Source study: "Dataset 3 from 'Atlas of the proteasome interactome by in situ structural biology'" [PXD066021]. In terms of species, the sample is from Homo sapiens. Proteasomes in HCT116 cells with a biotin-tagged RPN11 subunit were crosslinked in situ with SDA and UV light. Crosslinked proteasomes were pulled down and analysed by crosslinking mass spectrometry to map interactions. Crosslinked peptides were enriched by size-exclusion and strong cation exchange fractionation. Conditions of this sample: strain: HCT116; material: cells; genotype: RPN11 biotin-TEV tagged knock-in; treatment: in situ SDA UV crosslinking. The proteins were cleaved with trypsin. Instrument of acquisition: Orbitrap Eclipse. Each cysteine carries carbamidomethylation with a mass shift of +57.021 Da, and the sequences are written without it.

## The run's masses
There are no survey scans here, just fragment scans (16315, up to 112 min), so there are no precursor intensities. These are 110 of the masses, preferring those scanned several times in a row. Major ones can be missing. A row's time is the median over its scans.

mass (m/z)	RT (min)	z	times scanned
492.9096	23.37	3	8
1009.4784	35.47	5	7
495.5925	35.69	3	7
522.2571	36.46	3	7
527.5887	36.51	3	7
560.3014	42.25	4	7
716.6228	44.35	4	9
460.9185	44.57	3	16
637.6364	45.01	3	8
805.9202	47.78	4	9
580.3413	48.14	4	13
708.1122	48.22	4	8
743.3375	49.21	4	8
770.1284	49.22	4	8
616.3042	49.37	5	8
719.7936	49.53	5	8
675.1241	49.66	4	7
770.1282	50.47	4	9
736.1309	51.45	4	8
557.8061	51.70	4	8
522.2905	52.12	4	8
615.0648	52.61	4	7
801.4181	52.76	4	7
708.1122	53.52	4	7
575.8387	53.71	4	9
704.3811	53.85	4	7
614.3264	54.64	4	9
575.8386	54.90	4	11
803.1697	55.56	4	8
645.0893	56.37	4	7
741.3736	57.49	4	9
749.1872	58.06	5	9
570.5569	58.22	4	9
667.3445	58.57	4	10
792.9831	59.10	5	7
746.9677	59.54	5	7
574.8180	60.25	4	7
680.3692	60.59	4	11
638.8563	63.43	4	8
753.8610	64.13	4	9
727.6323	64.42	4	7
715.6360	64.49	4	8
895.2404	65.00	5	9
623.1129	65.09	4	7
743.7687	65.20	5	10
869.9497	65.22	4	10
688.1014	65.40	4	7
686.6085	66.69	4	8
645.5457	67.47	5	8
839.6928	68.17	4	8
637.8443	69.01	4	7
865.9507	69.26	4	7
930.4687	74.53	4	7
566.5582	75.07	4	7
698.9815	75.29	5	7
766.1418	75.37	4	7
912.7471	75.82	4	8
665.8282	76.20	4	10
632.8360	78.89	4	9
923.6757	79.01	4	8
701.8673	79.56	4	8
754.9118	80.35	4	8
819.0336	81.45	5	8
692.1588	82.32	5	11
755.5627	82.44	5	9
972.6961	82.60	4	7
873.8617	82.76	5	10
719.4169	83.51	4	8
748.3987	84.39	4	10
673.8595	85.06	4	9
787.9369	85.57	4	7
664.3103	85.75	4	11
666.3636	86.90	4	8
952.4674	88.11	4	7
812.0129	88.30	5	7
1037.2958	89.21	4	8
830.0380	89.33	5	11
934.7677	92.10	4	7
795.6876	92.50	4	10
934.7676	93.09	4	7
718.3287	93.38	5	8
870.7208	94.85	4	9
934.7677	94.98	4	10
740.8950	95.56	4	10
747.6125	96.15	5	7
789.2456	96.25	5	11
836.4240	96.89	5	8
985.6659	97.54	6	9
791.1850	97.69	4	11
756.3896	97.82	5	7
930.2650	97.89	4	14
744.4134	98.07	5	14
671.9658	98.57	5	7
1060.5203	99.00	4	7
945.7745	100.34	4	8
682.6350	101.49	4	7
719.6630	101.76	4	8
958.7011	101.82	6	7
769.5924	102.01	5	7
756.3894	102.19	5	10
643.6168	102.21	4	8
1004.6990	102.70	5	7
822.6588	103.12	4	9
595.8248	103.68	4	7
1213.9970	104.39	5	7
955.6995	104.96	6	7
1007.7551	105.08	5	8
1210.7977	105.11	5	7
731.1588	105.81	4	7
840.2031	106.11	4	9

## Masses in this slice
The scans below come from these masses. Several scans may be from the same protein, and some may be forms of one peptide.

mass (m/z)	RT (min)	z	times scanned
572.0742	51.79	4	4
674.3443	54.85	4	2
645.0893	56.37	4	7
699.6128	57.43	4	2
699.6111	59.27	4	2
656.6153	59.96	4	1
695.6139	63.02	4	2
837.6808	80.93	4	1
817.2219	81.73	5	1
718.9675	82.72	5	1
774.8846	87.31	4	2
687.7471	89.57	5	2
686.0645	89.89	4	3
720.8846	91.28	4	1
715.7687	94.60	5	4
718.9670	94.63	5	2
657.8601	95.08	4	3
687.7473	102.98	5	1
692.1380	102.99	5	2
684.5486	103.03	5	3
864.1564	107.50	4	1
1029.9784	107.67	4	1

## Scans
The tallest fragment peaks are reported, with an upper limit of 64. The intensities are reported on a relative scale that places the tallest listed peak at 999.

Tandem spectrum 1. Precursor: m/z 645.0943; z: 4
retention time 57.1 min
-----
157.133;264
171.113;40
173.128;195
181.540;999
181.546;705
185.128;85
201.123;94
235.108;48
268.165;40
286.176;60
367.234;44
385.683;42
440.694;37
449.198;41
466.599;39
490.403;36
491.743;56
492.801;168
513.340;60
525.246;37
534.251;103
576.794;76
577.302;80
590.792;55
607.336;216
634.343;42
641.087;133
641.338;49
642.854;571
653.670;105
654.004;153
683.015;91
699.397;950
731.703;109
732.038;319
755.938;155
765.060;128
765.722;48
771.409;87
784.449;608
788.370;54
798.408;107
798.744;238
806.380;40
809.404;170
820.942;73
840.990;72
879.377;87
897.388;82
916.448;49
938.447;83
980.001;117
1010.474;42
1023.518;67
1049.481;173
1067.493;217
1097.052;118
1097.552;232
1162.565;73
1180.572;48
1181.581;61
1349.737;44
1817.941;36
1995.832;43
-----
Fragment matches: y9²⁺ 492.801; y11²⁺ 607.336; y12²⁺ 642.854; y13²⁺ 699.397; y13³⁺ 466.599; y14²⁺ 755.938; y15²⁺ 784.449; y16²⁺ 840.990; b9 897.388; b9²⁺ 449.198; b10 1010.474; b11 1067.493; b11²⁺ 534.251; b12 1180.572; b12²⁺ 590.792; y12-NH3²⁺ 634.343; b9-H2O 879.377; b11-H2O 1049.481; b11-H2O²⁺ 525.246; b12-H2O 1162.565; b20-NH3²⁺ 980.001; a3 286.176; int AI-CO 157.133; int IG 171.113; int AI 185.128; b12 iso1 1181.581
Possible peptides:
1. EAIGHAGTCLGILANDGVLLAAERR - fairly high
From: Proteasome subunit alpha type-4 (PSMA4, P25789)

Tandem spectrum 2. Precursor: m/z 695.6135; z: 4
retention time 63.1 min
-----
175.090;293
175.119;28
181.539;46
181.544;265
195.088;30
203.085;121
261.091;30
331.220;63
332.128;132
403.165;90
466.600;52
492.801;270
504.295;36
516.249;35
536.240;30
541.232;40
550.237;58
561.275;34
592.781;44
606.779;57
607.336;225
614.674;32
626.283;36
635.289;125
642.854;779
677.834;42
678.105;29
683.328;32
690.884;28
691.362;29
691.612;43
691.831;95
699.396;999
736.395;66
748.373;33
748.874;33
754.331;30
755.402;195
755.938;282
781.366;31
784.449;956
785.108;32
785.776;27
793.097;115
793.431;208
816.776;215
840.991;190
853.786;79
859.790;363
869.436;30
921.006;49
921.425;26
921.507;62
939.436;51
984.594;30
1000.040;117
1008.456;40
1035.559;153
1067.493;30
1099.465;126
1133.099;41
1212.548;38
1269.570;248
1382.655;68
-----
Relative to scan 1, the neutral mass is about 202.08 Da heavier. The peaks in common include scan 1's y9²⁺, y11²⁺, y12²⁺, y13²⁺, y13³⁺, y14²⁺, y15²⁺ and y16²⁺. Shifted by that mass, divided by the ion's charge: that scan's b9 to 1099.465 (b11 here), b9²⁺ to 550.237 (b11²⁺ here), b10 to 1212.548 (b12 here), b11 to 1269.570 (b13 here), b11²⁺ to 635.289 (b13²⁺ here).
Fragment matches: y1 175.119; y2 331.220; y9 984.594; y9²⁺ 492.801; y11²⁺ 607.336; y12²⁺ 642.854; y13²⁺ 699.396; y13³⁺ 466.600; y14²⁺ 755.938; y14³⁺ 504.295; y15²⁺ 784.449; y16²⁺ 840.991; y17²⁺ 921.006; y19²⁺ 1000.040; y20²⁺ 1035.559; y21³⁺ 736.395; y22³⁺ 755.402; y23³⁺ 793.097; y24³⁺ 816.776; y25³⁺ 859.790; b2 203.085; b3 332.128; b4 403.165; b5 516.249; b8 781.366; b10 939.436; b11 1099.465; b11²⁺ 550.237; b12 1212.548; b12²⁺ 606.779; b13 1269.570; b13²⁺ 635.289; b14 1382.655; b14²⁺ 691.831; b15²⁺ 748.373; y13-NH3²⁺ 690.884; b10-H2O 921.425; b11-H2O²⁺ 541.232; b13-H2O²⁺ 626.283; a2 175.090; precursor-NH3⁴⁺ 691.362; int GH 195.088; int ME 261.091; precursor-NH3⁴⁺ iso1 691.612; b15²⁺ iso1 748.874; y23³⁺ iso1 793.431; y17²⁺ iso1 921.507
Possible peptides:
1. AMEAIGHAGTCLGILANDGVLLAAERR - high
From: Proteasome subunit alpha type-4 (PSMA4, P25789)

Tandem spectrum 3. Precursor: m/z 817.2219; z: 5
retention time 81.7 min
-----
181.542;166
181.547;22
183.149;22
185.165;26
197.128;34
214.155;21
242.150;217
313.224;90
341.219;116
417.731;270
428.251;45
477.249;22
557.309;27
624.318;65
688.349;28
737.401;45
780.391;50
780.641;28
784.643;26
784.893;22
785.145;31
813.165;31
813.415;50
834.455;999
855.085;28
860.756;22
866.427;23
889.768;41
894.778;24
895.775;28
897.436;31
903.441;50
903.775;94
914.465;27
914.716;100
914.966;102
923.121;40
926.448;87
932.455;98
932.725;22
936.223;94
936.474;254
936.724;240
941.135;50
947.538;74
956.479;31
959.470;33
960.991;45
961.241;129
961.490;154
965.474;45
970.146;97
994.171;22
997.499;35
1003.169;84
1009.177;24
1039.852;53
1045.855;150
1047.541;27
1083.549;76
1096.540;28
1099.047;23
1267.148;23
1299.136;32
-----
Fragment matches: y4 477.249; y5 624.318; y6 737.401; y7 834.455; y7²⁺ 417.731; y8 947.538; y20²⁺ 1099.047; b3 242.150; b4 341.219; b5 428.251; b29³⁺ 1003.169; b30³⁺ 1045.855; b31³⁺ 1083.549; a3 214.155; a4 313.224; int PLFQA 557.309; int PLFQAM 688.349
Possible peptides:
1. AGLVSPELHEQLLVAEQAVTGHHDPFSGSQIPLFQAMK - fairly high
From: Epiplakin (EPPK1, P58107)

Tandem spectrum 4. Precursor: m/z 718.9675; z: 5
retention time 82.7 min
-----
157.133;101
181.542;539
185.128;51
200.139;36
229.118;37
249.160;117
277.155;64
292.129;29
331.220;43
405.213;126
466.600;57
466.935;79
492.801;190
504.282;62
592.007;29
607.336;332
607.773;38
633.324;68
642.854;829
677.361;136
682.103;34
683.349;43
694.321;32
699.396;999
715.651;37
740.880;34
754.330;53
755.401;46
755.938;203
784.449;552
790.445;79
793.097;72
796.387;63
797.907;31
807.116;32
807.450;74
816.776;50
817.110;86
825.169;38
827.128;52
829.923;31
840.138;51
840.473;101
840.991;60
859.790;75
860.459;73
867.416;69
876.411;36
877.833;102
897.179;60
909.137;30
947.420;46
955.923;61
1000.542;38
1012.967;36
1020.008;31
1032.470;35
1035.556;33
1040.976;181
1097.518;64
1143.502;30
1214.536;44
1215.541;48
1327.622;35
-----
Compared with scan 2, the neutral mass is about 811.38 Da heavier. Shared peaks include scan 2's y14²⁺, y15²⁺, y16²⁺, y20²⁺, y22³⁺, y23³⁺, y24³⁺ and y25³⁺. Moved by the same mass, divided by the ion's charge: that scan's b3 to 1143.502 (b9 here), b4 to 1214.536 (b10 here), b5 to 1327.622 (b11 here), b11²⁺ to 955.923 (b17²⁺ here), b13²⁺ to 1040.976 (b19²⁺ here).
Fragment matches: y2 331.220; y9²⁺ 492.801; y11²⁺ 607.336; y12²⁺ 642.854; y13²⁺ 699.396; y13³⁺ 466.600; y14²⁺ 755.938; y15²⁺ 784.449; y16²⁺ 840.991; y20²⁺ 1035.556; y22³⁺ 755.401; y23³⁺ 793.097; y24³⁺ 816.776; y25³⁺ 859.790; b2 277.155; b3 405.213; b4 504.282; b5 633.324; b6 796.387; b7 867.416; b9 1143.502; b10 1214.536; b11 1327.622; b17²⁺ 955.923; b19²⁺ 1040.976; b20²⁺ 1097.518; b19-NH3²⁺ 1032.470; a2 249.160; int AI-CO 157.133; int AI 185.128; int VE 229.118; int YQ 292.129; y13³⁺ iso1 466.935; y24³⁺ iso1 817.110; b10 iso1 1215.541
Possible peptides:
1. LYQVEYAM[Oxidation]EAIGHAGTCLGILANDGVLLAAERR - high
From: Proteasome subunit alpha type-4 (PSMA4, P25789)

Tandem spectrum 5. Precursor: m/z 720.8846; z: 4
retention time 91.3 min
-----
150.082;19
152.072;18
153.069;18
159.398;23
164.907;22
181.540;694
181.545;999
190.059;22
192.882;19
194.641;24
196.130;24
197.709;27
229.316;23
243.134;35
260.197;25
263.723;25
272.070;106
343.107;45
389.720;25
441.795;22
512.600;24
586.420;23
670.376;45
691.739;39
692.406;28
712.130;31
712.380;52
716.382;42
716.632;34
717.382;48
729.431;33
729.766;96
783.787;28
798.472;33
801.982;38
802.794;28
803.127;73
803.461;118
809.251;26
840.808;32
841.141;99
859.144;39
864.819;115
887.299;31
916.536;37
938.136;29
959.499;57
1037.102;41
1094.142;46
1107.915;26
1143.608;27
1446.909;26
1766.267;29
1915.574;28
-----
Fragment matches: y2 260.197; y6 670.376; y7 798.472; y14²⁺ 801.982; y18²⁺ 1037.102; y18³⁺ 691.739; y19³⁺ 729.431; y20³⁺ 783.787; y21³⁺ 802.794; y22³⁺ 840.808; b2-H2O 272.070; b3-H2O 343.107; precursor-H2O⁴⁺ 716.382; precursor-NH3⁴⁺ 716.632; y21³⁺ iso1 803.127; y21³⁺ iso2 803.461
Possible peptides:
1. ECANGYLELLDHVLLTLQKPSPELK - fairly high
From: Talin-1 (TLN1, Q9Y490)

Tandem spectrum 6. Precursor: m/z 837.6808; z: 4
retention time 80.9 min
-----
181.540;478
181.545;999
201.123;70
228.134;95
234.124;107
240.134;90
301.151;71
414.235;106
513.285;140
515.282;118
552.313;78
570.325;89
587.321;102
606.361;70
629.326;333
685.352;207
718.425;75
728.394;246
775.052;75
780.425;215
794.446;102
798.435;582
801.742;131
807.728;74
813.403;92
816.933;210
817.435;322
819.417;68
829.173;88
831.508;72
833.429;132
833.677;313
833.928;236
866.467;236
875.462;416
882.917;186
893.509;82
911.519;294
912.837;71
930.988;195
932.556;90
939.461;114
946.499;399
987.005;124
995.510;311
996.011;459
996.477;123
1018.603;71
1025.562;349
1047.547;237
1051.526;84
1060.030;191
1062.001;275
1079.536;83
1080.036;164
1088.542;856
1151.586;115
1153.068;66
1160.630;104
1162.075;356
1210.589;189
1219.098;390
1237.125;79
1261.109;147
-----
Fragment matches: y3 301.151; y4 414.235; y5 515.282; y6 629.326; y7 728.394; y8 875.462; y9 946.499; y10 1047.547; y11 1160.630; y15²⁺ 816.933; y16²⁺ 866.467; y17²⁺ 930.988; y18²⁺ 995.510; y19²⁺ 1060.030; y20²⁺ 1088.542; y21²⁺ 1162.075; y21³⁺ 775.052; y22²⁺ 1219.098; b5 570.325; b6 685.352; b7 798.435; b8 911.519; b9 1025.562; b9²⁺ 513.285; b22²⁺ 1237.125; y18-NH3²⁺ 987.005; y19-NH3²⁺ 1051.526; y20-H2O²⁺ 1079.536; y20-NH3²⁺ 1080.036; y21-H2O²⁺ 1153.068; y22-NH3²⁺ 1210.589; b2-H2O 240.134; b5-H2O 552.313; b7-H2O 780.425; b8-H2O 893.509; precursor-NH3⁴⁺ 833.429; int IN 228.134; y15²⁺ iso1 817.435; precursor-NH3⁴⁺ iso1 833.677; precursor-NH3⁴⁺ iso2 833.928; y18²⁺ iso1 996.011
Possible peptides:
1. EKVNVDIINFGEEEVNTEKLTAFVNTLN[Ammonia-loss]GK - medium
From: 26S proteasome non-ATPase regulatory subunit 4 (PSMD4, P55036) (or a close relative), if the peptide is right

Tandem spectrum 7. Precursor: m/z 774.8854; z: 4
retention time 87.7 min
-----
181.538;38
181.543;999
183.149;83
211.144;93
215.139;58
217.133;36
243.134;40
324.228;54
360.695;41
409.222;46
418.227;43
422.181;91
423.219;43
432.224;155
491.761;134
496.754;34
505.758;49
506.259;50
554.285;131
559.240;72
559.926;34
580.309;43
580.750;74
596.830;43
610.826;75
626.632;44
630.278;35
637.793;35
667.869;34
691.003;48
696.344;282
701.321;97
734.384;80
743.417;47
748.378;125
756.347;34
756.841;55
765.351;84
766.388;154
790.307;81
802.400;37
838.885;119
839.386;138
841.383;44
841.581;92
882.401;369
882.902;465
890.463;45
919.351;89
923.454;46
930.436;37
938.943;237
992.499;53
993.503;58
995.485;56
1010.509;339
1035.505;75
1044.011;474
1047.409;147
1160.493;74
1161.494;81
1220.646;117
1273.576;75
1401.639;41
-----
Fragment matches: y3 422.181; y4 559.240; y5 630.278; y6 790.307; y7 919.351; y8 1047.409; y9 1160.493; y9²⁺ 580.750; y10 1273.576; y11 1401.639; y11²⁺ 701.321; y12²⁺ 765.351; y13²⁺ 838.885; y14²⁺ 882.401; y15²⁺ 938.943; y16²⁺ 995.485; y17²⁺ 1044.011; y17³⁺ 696.344; b2 243.134; b5 580.309; b6 766.388; b7²⁺ 432.224; b8 1010.509; b8²⁺ 505.758; b9²⁺ 554.285; b10 1220.646; b10²⁺ 610.826; y12-H2O²⁺ 756.347; y12-NH3²⁺ 756.841; y15-NH3²⁺ 930.436; y17-NH3²⁺ 1035.505; b6-H2O 748.378; b7-H2O²⁺ 423.219; b8-H2O 992.499; b8-H2O²⁺ 496.754; a2 215.139; int PL-CO 183.149; int PL 211.144; int PLL 324.228; b8²⁺ iso1 506.259; y13²⁺ iso1 839.386; y14²⁺ iso1 882.902; b8-H2O iso1 993.503; y9 iso1 1161.494
Possible peptides:
1. ELVHTWPFPLLSFQQLLQECAHCSR - high
From: Leucine-rich repeat-containing protein 14 (LRRC14, Q15048)

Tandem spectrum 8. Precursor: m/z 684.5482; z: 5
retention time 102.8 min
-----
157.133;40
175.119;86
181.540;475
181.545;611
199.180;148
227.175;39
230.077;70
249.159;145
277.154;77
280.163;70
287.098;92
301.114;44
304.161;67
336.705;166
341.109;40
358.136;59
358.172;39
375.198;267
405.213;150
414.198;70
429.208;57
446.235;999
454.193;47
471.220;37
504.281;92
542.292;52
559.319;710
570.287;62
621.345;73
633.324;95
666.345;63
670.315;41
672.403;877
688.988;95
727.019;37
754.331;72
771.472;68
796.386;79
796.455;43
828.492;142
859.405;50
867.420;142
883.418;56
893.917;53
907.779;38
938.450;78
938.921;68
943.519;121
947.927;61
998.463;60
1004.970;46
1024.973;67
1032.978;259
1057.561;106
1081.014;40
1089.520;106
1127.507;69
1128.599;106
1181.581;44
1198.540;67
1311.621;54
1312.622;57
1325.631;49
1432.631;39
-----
Relative to scan 4, the neutral mass is about 172.10 Da lighter. The peaks in common include that scan's b2, b3, b4, b5, b6 and b7.
Fragment matches: y1 175.119; y2 304.161; y3 375.198; y4 446.235; y5 559.319; y5²⁺ 280.163; y6 672.403; y6²⁺ 336.705; y7 771.472; y8 828.492; y9 943.519; y10 1057.561; y11 1128.599; y12²⁺ 621.345; b2 277.154; b3 405.213; b4 504.281; b5 633.324; b6 796.386; b7 867.420; b8 998.463; b9 1127.507; b10 1198.540; b11 1311.621; b17²⁺ 947.927; b19²⁺ 1032.978; b20²⁺ 1089.520; b22²⁺ 1181.581; y3-NH3 358.172; y4-NH3 429.208; y5-NH3 542.292; b16-NH3²⁺ 859.405; b17-H2O²⁺ 938.921; b20-NH3²⁺ 1081.014; a2 249.159; int IL-CO 199.180; int IL 227.175; int ND 230.077; int NDG 287.098; int AND 301.114; int ANDG 358.136; int LAND 414.198; b11 iso1 1312.622
Possible peptides:
1. LYQVEYAMEAIGHAGTCLGILANDGVLLAAER - high
From: Proteasome subunit alpha type-4 (PSMA4, P25789)

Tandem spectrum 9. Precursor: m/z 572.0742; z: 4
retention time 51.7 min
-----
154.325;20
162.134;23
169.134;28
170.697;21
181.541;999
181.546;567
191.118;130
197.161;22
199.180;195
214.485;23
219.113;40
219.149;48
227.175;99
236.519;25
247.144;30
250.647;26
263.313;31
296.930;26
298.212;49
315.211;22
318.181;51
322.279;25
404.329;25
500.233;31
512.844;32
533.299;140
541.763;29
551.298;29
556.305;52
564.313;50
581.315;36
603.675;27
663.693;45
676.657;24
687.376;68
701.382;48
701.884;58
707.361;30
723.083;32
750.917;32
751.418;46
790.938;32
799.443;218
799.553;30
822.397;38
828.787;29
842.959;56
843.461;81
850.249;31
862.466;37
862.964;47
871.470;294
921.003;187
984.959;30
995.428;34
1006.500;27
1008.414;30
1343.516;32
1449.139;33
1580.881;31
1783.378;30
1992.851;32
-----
Fragment matches: y12²⁺ 701.382; y13²⁺ 750.917; y14²⁺ 799.443; y14³⁺ 533.299; y15²⁺ 842.959; y16²⁺ 871.470; y16³⁺ 581.315; y17²⁺ 921.003; b2 227.175; b3 298.212; y16-H2O²⁺ 862.466; y16-NH3²⁺ 862.964; a2 199.180; int AFV 318.181; y12²⁺ iso1 701.884; y13²⁺ iso1 751.418; y15²⁺ iso1 843.461
Possible peptides:
1. IIAFVGSPVEDNEKDLVKLAK - fairly high
From: 26S proteasome non-ATPase regulatory subunit 4 (PSMD4, P55036)

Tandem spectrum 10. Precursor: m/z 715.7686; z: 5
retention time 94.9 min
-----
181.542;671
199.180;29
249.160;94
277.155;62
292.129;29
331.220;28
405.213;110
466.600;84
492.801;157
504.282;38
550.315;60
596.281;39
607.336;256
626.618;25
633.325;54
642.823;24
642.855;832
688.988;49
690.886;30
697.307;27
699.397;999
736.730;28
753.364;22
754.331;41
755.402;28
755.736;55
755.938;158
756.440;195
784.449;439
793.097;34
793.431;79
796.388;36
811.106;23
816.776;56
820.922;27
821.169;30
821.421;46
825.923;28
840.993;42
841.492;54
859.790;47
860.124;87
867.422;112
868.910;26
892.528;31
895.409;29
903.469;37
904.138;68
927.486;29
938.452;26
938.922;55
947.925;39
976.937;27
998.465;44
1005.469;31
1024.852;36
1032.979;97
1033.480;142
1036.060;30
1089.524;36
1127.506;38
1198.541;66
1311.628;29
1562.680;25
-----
Relative to scan 4, the neutral mass is about 15.99 Da lighter. The peaks in common include scan 4's y13³⁺, y14²⁺, y15²⁺, y16²⁺, y22³⁺, y23³⁺, y24³⁺ and y25³⁺. Moved by the same mass, divided by the ion's charge: scan 4's b9 to 1127.506, b10 to 1198.541, b11 to 1311.628, b17²⁺ to 947.925, b19²⁺ to 1032.979.
Fragment matches: y2 331.220; y9²⁺ 492.801; y10²⁺ 550.315; y11²⁺ 607.336; y12²⁺ 642.855; y13²⁺ 699.397; y13³⁺ 466.600; y14²⁺ 755.938; y15²⁺ 784.449; y16²⁺ 840.993; y22³⁺ 755.402; y23³⁺ 793.097; y24³⁺ 816.776; y25³⁺ 859.790; y26³⁺ 903.469; b2 277.155; b3 405.213; b4 504.282; b5 633.325; b6 796.388; b7 867.422; b8 998.465; b9 1127.506; b10 1198.541; b11 1311.628; b13²⁺ 753.364; b17²⁺ 947.925; b19²⁺ 1032.979; b20²⁺ 1089.524; y13-NH3²⁺ 690.886; b17-H2O²⁺ 938.922; a2 249.160; int YQ 292.129; y22³⁺ iso1 755.736; y14²⁺ iso1 756.440; y23³⁺ iso1 793.431; y16²⁺ iso1 841.492; y25³⁺ iso1 860.124; b19²⁺ iso1 1033.480
Possible peptides:
1. LYQVEYAMEAIGHAGTCLGILANDGVLLAAERR - high
From: Proteasome subunit alpha type-4 (PSMA4, P25789)

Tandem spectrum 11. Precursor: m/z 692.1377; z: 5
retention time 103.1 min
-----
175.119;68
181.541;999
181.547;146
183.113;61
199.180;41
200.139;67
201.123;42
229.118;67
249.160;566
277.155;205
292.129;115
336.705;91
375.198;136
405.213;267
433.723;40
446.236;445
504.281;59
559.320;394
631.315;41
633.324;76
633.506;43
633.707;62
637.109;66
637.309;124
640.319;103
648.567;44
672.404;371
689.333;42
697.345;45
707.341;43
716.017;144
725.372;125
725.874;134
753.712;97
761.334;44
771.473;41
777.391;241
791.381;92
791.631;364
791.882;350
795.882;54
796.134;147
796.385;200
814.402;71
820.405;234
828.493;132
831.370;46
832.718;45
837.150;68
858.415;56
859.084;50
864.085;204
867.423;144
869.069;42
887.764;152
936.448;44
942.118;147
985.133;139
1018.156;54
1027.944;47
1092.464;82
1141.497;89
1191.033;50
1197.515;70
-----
Against scan 8, this peptide measures about 37.95 Da heavier. Shared peaks include scan 8's y1, y3, y4, y5, y6, y6²⁺, y7 and y8. Shifted by that mass, divided by the ion's charge: scan 8's y12²⁺ to 640.319.
Fragment matches: y1 175.119; y3 375.198; y4 446.236; y5 559.320; y6 672.404; y6²⁺ 336.705; y7 771.473; y8 828.493; y12²⁺ 640.319; y14²⁺ 725.372; y21³⁺ 716.017; y22³⁺ 753.712; y23³⁺ 777.391; y24³⁺ 820.405; y25³⁺ 864.085; y26³⁺ 887.764; y27³⁺ 942.118; y28³⁺ 985.133; y29³⁺ 1018.156; b2 277.155; b3 405.213; b4 504.281; b5 633.324; b6 796.385; b7 867.423; y12-H2O²⁺ 631.315; a2 249.160; int VE-CO 201.123; int VE 229.118; int YQ 292.129; y14²⁺ iso1 725.874
Possible peptides:
1. LYQVEYAMEAIGHAGTCLGILANDGVLLAAER with a calcium ion in place of two protons (+37.947 Da); the site is not settled - fairly high
From: Proteasome subunit alpha type-4 (PSMA4, P25789)

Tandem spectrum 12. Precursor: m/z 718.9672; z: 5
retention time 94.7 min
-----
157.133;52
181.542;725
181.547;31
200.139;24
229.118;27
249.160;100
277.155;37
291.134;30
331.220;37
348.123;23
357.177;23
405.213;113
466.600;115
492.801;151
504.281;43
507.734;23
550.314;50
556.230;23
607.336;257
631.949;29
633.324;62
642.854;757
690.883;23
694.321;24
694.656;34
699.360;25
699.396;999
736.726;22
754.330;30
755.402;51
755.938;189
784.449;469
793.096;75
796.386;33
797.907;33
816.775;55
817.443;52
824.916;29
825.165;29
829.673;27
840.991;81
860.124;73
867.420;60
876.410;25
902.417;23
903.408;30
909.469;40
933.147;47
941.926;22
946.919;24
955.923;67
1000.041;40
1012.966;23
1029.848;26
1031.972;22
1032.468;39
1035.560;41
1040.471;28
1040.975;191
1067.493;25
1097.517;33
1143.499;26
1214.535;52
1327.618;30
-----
Same precursor as scan 4, but 12 min later. Shared peaks include scan 4's y13³⁺, y14²⁺, y15²⁺, y16²⁺, y20²⁺, y22³⁺, y23³⁺ and y24³⁺.
Fragment matches: y2 331.220; y9²⁺ 492.801; y10²⁺ 550.314; y11²⁺ 607.336; y12²⁺ 642.854; y13²⁺ 699.396; y13³⁺ 466.600; y14²⁺ 755.938; y15²⁺ 784.449; y16²⁺ 840.991; y19²⁺ 1000.041; y20²⁺ 1035.560; y22³⁺ 755.402; y23³⁺ 793.096; y24³⁺ 816.775; y29³⁺ 1029.848; b2 277.155; b3 405.213; b4 504.281; b5 633.324; b6 796.386; b7 867.420; b9 1143.499; b10 1214.535; b11 1327.618; b17²⁺ 955.923; b19²⁺ 1040.975; b20²⁺ 1097.517; y13-NH3²⁺ 690.883; b17-H2O²⁺ 946.919; b19-H2O²⁺ 1031.972; b19-NH3²⁺ 1032.468; a2 249.160; int VE 229.118; int AM[Oxidation]E 348.123; int QVE 357.177
Possible peptides:
1. LYQVEYAM[Oxidation]EAIGHAGTCLGILANDGVLLAAERR - high
From: Proteasome subunit alpha type-4 (PSMA4, P25789)

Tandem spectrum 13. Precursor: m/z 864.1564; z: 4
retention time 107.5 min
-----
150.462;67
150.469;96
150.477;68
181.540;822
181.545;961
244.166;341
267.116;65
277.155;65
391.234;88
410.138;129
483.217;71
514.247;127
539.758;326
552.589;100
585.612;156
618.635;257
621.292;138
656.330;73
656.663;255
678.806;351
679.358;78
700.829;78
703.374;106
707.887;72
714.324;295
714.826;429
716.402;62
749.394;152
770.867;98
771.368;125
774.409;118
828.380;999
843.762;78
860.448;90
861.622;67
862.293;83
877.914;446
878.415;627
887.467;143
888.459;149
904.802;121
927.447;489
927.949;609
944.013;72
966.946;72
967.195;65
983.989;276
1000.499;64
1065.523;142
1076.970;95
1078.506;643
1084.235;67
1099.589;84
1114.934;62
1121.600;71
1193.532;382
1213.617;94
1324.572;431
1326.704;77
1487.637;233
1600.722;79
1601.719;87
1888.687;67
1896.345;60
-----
Fragment matches: y2 244.166; y3 391.234; y10 1193.532; y11 1324.572; y12 1487.637; y13 1600.722; b8²⁺ 483.217; b9 1078.506; b9²⁺ 539.758; b10²⁺ 621.292; b11²⁺ 678.806; b12²⁺ 714.324; b13²⁺ 770.867; b13³⁺ 514.247; b14²⁺ 828.380; b14³⁺ 552.589; b15²⁺ 877.914; b15³⁺ 585.612; b16²⁺ 927.447; b16³⁺ 618.635; b17²⁺ 983.989; b17³⁺ 656.330; b18²⁺ 1065.523; int LY 277.155; int YMD 410.138; b12²⁺ iso1 714.826; b13²⁺ iso1 771.368; b15²⁺ iso1 878.415; b16²⁺ iso1 927.949; y13 iso1 1601.719
Possible peptides:
1. HVTHPDFMLYDALDVVLYMDPMCLDAFPK - high
From: Glutathione S-transferase class-mu 26 kDa isozyme (P08515, Schistosoma japonicum)

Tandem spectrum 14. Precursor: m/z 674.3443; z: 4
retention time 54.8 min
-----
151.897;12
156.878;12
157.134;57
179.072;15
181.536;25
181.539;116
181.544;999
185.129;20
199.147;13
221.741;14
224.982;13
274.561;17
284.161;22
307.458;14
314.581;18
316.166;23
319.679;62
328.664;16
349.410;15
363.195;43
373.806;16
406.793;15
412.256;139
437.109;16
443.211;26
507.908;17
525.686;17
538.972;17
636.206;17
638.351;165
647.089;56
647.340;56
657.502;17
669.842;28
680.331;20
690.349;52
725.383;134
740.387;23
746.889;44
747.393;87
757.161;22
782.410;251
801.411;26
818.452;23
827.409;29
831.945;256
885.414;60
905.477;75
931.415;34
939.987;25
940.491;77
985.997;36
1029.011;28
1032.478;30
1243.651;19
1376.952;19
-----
Fragment matches: y4 412.256; y6 638.351; y6²⁺ 319.679; y7 725.383; y7²⁺ 363.195; y8 885.414; y8²⁺ 443.211; y9 1032.478; b2 185.129; b12²⁺ 690.349; b13²⁺ 746.889; b14²⁺ 782.410; b15²⁺ 831.945; b16²⁺ 905.477; b18²⁺ 1029.011; a2 157.134; precursor-H2O⁴⁺ 669.842
Possible peptides:
1. ALEATTEHIRQELAVFCSPEPPAK - fairly high
From: Talin-1 (TLN1, Q9Y490)

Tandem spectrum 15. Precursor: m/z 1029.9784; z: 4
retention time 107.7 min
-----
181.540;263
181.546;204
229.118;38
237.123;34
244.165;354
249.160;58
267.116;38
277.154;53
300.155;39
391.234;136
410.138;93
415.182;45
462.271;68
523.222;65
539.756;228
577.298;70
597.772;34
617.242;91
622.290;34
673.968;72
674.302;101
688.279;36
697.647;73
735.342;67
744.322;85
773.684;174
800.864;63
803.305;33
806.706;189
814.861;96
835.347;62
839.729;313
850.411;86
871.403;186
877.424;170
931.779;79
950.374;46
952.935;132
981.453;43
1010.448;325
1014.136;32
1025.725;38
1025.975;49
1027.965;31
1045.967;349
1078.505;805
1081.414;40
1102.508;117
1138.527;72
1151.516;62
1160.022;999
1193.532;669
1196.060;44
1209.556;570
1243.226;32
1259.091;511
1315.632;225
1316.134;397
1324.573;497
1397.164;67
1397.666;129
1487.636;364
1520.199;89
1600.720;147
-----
Relative to scan 13, this peptide measures about 663.29 Da heavier. The peaks in common include that scan's y2, y3, y10, y11, y12 and y13. Moved by the same mass, divided by the ion's charge: scan 13's b8²⁺ to 814.861 (b14²⁺ here), b9²⁺ to 871.403 (b15²⁺ here), b10²⁺ to 952.935 (b16²⁺ here), b11²⁺ to 1010.448 (b17²⁺ here), b12²⁺ to 1045.967 (b18²⁺ here).
Fragment matches: y2 244.165; y3 391.234; y4 462.271; y5 577.298; y7 850.411; y8 981.453; y9 1078.505; y9²⁺ 539.756; y10 1193.532; y11 1324.573; y12 1487.636; y12²⁺ 744.322; y13 1600.720; y13²⁺ 800.864; b10 1138.527; b14²⁺ 814.861; b15²⁺ 871.403; b16²⁺ 952.935; b17²⁺ 1010.448; b17³⁺ 673.968; b18²⁺ 1045.967; b18³⁺ 697.647; b19²⁺ 1102.508; b19³⁺ 735.342; b20²⁺ 1160.022; b20³⁺ 773.684; b21²⁺ 1209.556; b21³⁺ 806.706; b22²⁺ 1259.091; b22³⁺ 839.729; b23²⁺ 1315.632; b23³⁺ 877.424; b24²⁺ 1397.164; b24³⁺ 931.779; b26²⁺ 1520.199; b20-NH3²⁺ 1151.516; a2 237.123; precursor-NH3⁴⁺ 1025.725; int LD 229.118; int YL-CO 249.160; int YL 277.154; int DAL 300.155; int YMD 410.138; int DALD 415.182; int MLYD 523.222; int PMCLD 617.242; int PMCLDA 688.279; b17³⁺ iso1 674.302; precursor-NH3⁴⁺ iso1 1025.975; b23²⁺ iso1 1316.134; b24²⁺ iso1 1397.666
Possible peptides:
1. TYLNGDHVTHPDFMLYDALDVVLYMDPMCLDAFPK - high
From: Glutathione S-transferase class-mu 26 kDa isozyme (P08515, Schistosoma japonicum)

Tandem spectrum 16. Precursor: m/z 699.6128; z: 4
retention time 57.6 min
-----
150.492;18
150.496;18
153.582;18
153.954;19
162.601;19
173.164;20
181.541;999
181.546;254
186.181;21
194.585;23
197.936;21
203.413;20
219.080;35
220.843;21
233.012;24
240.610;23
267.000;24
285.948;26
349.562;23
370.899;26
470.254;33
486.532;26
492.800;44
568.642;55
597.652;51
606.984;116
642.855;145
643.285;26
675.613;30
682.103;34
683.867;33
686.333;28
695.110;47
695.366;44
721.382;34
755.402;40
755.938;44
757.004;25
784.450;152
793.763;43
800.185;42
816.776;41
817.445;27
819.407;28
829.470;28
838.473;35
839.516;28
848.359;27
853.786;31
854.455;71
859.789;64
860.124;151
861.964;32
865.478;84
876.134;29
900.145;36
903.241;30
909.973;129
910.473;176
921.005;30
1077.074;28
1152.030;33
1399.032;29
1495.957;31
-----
Relative to scan 2, this peptide measures about 16.00 Da heavier. Shared peaks include scan 2's y9²⁺, y12²⁺, y14²⁺, y15²⁺, y17²⁺, y22³⁺, y24³⁺ and y25³⁺. Shifted by that mass, divided by the ion's charge: that scan's b2 to 219.080, b13²⁺ to 643.285.
Fragment matches: y9²⁺ 492.800; y12²⁺ 642.855; y14²⁺ 755.938; y15²⁺ 784.450; y17²⁺ 921.005; y22³⁺ 755.402; y24³⁺ 816.776; y25³⁺ 859.789; b2 219.080; b13²⁺ 643.285; precursor-H2O⁴⁺ 695.110; precursor-H2O⁴⁺ iso1 695.366; y25³⁺ iso1 860.124
Possible peptides:
1. AM[Oxidation]EAIGHAGTCLGILANDGVLLAAERR - fairly high
From: Proteasome subunit alpha type-4 (PSMA4, P25789)

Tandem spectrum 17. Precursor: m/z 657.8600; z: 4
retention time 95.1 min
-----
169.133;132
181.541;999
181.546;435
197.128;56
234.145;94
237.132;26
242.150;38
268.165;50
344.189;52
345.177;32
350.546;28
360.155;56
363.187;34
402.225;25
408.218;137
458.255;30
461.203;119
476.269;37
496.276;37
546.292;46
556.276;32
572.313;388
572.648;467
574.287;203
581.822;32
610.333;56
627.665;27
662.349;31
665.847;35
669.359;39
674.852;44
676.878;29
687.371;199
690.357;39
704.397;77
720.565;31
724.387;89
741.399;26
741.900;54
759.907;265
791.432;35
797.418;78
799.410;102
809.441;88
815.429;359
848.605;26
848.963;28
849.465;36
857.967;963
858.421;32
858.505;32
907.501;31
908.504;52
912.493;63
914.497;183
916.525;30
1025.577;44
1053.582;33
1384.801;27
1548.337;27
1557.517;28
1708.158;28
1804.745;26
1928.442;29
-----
Fragment matches: y2 234.145; y3 363.187; y4 476.269; y5 662.349; y6 799.410; y7 912.493; y8 1025.577; y9²⁺ 581.822; y10²⁺ 610.333; y11²⁺ 674.852; y12²⁺ 724.387; y13²⁺ 759.907; y14²⁺ 809.441; y15²⁺ 857.967; y15³⁺ 572.313; y16²⁺ 907.501; b4 461.203; b5 574.287; b6 687.371; b7 815.429; b8 914.497; y3-H2O 345.177; y11-H2O²⁺ 665.847; y15-H2O²⁺ 848.963; b5-H2O 556.276; b6-H2O 669.359; b7-H2O 797.418; a5 546.292; int VP-CO 169.133; int VP 197.128; int LQ 242.150; int PVA 268.165; int PDF 360.155; int PVAVE 496.276; y15³⁺ iso1 572.648; y15-H2O²⁺ iso1 849.465
Possible peptides:
1. TPDFILQVPVAVEGHIIHWIESK - high
From: CDAN1-interacting nuclease 1 (CDIN1, Q9Y2V0)

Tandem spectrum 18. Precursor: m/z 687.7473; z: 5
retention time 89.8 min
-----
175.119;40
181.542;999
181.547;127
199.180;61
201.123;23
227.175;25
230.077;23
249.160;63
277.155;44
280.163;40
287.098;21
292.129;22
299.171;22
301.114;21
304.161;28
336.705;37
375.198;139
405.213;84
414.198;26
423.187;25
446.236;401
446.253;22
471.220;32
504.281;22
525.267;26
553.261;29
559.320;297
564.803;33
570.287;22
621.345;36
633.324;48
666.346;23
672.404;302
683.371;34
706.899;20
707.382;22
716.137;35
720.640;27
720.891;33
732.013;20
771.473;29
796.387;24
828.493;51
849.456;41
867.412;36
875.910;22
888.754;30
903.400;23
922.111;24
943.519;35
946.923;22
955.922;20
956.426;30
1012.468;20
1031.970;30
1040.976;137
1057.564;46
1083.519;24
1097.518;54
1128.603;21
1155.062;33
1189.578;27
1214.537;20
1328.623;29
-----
Relative to scan 8, this peptide measures about 16.00 Da heavier. Recurring here: that scan's y6, y6²⁺, y7, y8, y9, y10, y11 and y12²⁺. Shifted by that mass, divided by the ion's charge: scan 8's b10 to 1214.537, b17²⁺ to 955.922, b19²⁺ to 1040.976, b20²⁺ to 1097.518, b22²⁺ to 1189.578.
Fragment matches: y1 175.119; y2 304.161; y3 375.198; y4 446.236; y5 559.320; y5²⁺ 280.163; y6 672.404; y6²⁺ 336.705; y7 771.473; y8 828.493; y9 943.519; y10 1057.564; y11 1128.603; y11²⁺ 564.803; y12²⁺ 621.345; b2 277.155; b3 405.213; b4 504.281; b5 633.324; b6 796.387; b10 1214.537; b16²⁺ 875.910; b17²⁺ 955.922; b18²⁺ 1012.468; b19²⁺ 1040.976; b20²⁺ 1097.518; b22²⁺ 1189.578; b17-H2O²⁺ 946.923; b19-H2O²⁺ 1031.970; a2 249.160; int IL-CO 199.180; int IL 227.175; int ND 230.077; int NDG 287.098; int YQ 292.129; int LAN 299.171; int AND 301.114; int LAND 414.198; b17²⁺ iso1 956.426
Possible peptides:
1. LYQVEYAM[Oxidation]EAIGHAGTCLGILANDGVLLAAER - high
From: Proteasome subunit alpha type-4 (PSMA4, P25789)

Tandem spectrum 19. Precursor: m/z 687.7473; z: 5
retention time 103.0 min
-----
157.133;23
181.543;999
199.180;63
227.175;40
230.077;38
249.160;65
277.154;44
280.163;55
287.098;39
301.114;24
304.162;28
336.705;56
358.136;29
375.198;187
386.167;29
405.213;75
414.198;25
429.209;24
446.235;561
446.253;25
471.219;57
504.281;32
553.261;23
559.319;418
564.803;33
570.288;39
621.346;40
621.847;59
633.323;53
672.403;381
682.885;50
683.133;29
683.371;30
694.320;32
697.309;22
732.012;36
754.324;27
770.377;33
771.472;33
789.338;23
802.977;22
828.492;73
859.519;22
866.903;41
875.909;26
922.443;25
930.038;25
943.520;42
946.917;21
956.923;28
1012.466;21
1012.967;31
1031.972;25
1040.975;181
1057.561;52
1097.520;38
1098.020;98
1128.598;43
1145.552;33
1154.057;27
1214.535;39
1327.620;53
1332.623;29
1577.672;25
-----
Same precursor as scan 18, but 13 min later. Recurring here: scan 18's y6²⁺, y7, y8, y9, y10, y11, y11²⁺ and y12²⁺.
Fragment matches: y2 304.162; y3 375.198; y4 446.235; y5 559.319; y5²⁺ 280.163; y6 672.403; y6²⁺ 336.705; y7 771.472; y8 828.492; y9 943.520; y10 1057.561; y11 1128.598; y11²⁺ 564.803; y12²⁺ 621.346; b2 277.154; b3 405.213; b4 504.281; b5 633.323; b10 1214.535; b11 1327.620; b16²⁺ 875.909; b18²⁺ 1012.466; b19²⁺ 1040.975; b20²⁺ 1097.520; b21²⁺ 1154.057; b25²⁺ 1332.623; y4-NH3 429.209; b16-H2O²⁺ 866.903; b17-H2O²⁺ 946.917; b19-H2O²⁺ 1031.972; b21-NH3²⁺ 1145.552; a2 249.160; int IL-CO 199.180; int IL 227.175; int ND 230.077; int NDG 287.098; int AND 301.114; int ANDG 358.136; int NDGV 386.167; int LAND 414.198; y12²⁺ iso1 621.847; b18²⁺ iso1 1012.967; b20²⁺ iso1 1098.020
Possible peptides:
1. LYQVEYAM[Oxidation]EAIGHAGTCLGILANDGVLLAAER - high
From: Proteasome subunit alpha type-4 (PSMA4, P25789)

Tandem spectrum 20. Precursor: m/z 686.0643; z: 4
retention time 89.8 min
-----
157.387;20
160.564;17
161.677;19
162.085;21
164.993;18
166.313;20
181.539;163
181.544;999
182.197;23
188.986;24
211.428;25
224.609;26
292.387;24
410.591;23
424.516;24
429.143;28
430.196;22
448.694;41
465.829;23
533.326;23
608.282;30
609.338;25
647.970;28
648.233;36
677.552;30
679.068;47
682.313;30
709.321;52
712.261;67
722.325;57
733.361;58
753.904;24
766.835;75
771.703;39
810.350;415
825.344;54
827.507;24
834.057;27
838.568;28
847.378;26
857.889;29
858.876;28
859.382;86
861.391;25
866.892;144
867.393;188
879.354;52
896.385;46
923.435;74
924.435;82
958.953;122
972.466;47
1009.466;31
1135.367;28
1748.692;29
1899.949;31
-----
Fragment matches: no ion series assigned
Possible peptides: no peptide assigned

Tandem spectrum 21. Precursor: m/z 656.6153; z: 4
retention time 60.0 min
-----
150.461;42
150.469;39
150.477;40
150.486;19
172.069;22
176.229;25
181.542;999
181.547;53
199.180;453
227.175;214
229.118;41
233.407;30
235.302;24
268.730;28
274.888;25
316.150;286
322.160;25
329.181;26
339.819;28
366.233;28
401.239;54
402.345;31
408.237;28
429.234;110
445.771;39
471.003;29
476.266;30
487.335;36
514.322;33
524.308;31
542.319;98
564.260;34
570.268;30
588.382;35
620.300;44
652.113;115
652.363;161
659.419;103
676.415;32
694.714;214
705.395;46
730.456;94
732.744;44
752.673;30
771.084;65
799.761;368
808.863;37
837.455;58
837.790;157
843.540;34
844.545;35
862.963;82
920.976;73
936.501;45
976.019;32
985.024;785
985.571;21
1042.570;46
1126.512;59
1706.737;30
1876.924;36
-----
Fragment matches: y4 487.335; y5 588.382; y6 659.419; y7 730.456; y8 843.540; y16²⁺ 862.963; y17²⁺ 936.501; y18²⁺ 985.024; y19³⁺ 694.714; y22³⁺ 799.761; y23³⁺ 837.455; b2 227.175; b4 429.234; b5 542.319; y18-H2O²⁺ 976.019; b5-H2O 524.308; a2 199.180; a4 401.239; a5 514.322; precursor-H2O⁴⁺ 652.113; precursor-NH3⁴⁺ 652.363; int DL 229.118; int LSD 316.150; int RPGP 408.237; y23³⁺ iso1 837.790; y8 iso1 844.545
Possible peptides:
1. ILSDLLPFCRPGPEGQLAATALRK - high
From: Rho guanine nucleotide exchange factor 1 (ARHGEF1, Q92888)

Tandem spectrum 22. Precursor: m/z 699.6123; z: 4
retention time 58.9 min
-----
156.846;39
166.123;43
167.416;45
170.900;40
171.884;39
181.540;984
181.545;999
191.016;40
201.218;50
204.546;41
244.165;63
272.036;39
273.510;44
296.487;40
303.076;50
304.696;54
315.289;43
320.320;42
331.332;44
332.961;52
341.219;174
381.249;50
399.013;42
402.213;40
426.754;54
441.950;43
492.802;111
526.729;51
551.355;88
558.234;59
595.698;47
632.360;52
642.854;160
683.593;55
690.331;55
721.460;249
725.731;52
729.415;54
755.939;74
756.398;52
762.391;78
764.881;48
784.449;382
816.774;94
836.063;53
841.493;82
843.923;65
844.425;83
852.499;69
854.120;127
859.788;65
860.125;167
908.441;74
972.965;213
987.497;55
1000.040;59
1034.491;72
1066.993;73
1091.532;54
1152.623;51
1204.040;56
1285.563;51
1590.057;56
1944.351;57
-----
Same precursor as scan 16. Shared peaks include scan 16's y9²⁺, y12²⁺, y14²⁺, y15²⁺, y24³⁺ and y25³⁺.
Fragment matches: y9²⁺ 492.802; y12²⁺ 642.854; y14²⁺ 755.939; y15²⁺ 784.449; y19²⁺ 1000.040; y24³⁺ 816.774; y25³⁺ 859.788; b11²⁺ 558.234; b13 1285.563; y25³⁺ iso1 860.125
Possible peptides:
1. AM[Oxidation]EAIGHAGTCLGILANDGVLLAAERR - fairly high
From: Proteasome subunit alpha type-4 (PSMA4, P25789)

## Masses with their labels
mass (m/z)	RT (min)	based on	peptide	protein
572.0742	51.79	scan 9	IIAFVGSPVEDNEKDLVKLAK	PSMD4
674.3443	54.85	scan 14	ALEATTEHIRQELAVFCSPEPPAK	TLN1
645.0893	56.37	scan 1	EAIGHAGTCLGILANDGVLLAAERR	PSMA4
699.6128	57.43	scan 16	AM[Oxidation]EAIGHAGTCLGILANDGVLLAAERR	PSMA4
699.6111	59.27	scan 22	AM[Oxidation]EAIGHAGTCLGILANDGVLLAAERR	PSMA4
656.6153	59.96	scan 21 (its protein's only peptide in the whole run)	ILSDLLPFCRPGPEGQLAATALRK	ARHGEF1 (rests on one peptide)
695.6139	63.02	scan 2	AMEAIGHAGTCLGILANDGVLLAAERR	PSMA4
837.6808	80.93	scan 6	EKVNVDIINFGEEEVNTEKLTAFVNTLN[Ammonia-loss]GK (uncertain)	PSMD4 (or a close relative), if the peptide is right
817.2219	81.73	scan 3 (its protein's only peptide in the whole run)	AGLVSPELHEQLLVAEQAVTGHHDPFSGSQIPLFQAMK	EPPK1 (rests on one peptide)
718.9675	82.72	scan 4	LYQVEYAM[Oxidation]EAIGHAGTCLGILANDGVLLAAERR	PSMA4
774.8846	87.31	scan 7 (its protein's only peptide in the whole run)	ELVHTWPFPLLSFQQLLQECAHCSR	LRRC14 (rests on one peptide)
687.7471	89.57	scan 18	LYQVEYAM[Oxidation]EAIGHAGTCLGILANDGVLLAAER	PSMA4
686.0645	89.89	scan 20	unknown	-
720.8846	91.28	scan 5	ECANGYLELLDHVLLTLQKPSPELK	TLN1
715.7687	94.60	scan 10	LYQVEYAMEAIGHAGTCLGILANDGVLLAAERR	PSMA4
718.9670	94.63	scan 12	LYQVEYAM[Oxidation]EAIGHAGTCLGILANDGVLLAAERR	PSMA4
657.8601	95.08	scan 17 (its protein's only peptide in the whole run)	TPDFILQVPVAVEGHIIHWIESK	CDIN1 (rests on one peptide)
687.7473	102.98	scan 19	LYQVEYAM[Oxidation]EAIGHAGTCLGILANDGVLLAAER	PSMA4
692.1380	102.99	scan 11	LYQVEYAMEAIGHAGTCLGILANDGVLLAAER, carrying a calcium ion in place of two protons (+37.947 Da) at an undetermined site	PSMA4
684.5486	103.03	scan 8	LYQVEYAMEAIGHAGTCLGILANDGVLLAAER	PSMA4
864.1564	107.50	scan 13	HVTHPDFMLYDALDVVLYMDPMCLDAFPK	Glutathione S-transferase class-mu 26 kDa isozyme (P08515)
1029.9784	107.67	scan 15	TYLNGDHVTHPDFMLYDALDVVLYMDPMCLDAFPK	Glutathione S-transferase class-mu 26 kDa isozyme (P08515)

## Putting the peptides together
- Scans 1, 2, 4, 8, 10, 11, 12, 16, 18, 19 and 22: 4 peptides of Proteasome subunit alpha type-4 (PSMA4, P25789). These scans cover residues 18-50 of its 261 residues.
- Scans 5 and 14: 2 peptides of Talin-1 (TLN1, Q9Y490). These scans cover residues 2145-2168 and 2242-2266 of its 2541 residues.
- Scans 13 and 15: 2 peptides of Glutathione S-transferase class-mu 26 kDa isozyme (P08515, Schistosoma japonicum). These scans cover residues 141-175 of its 218 residues.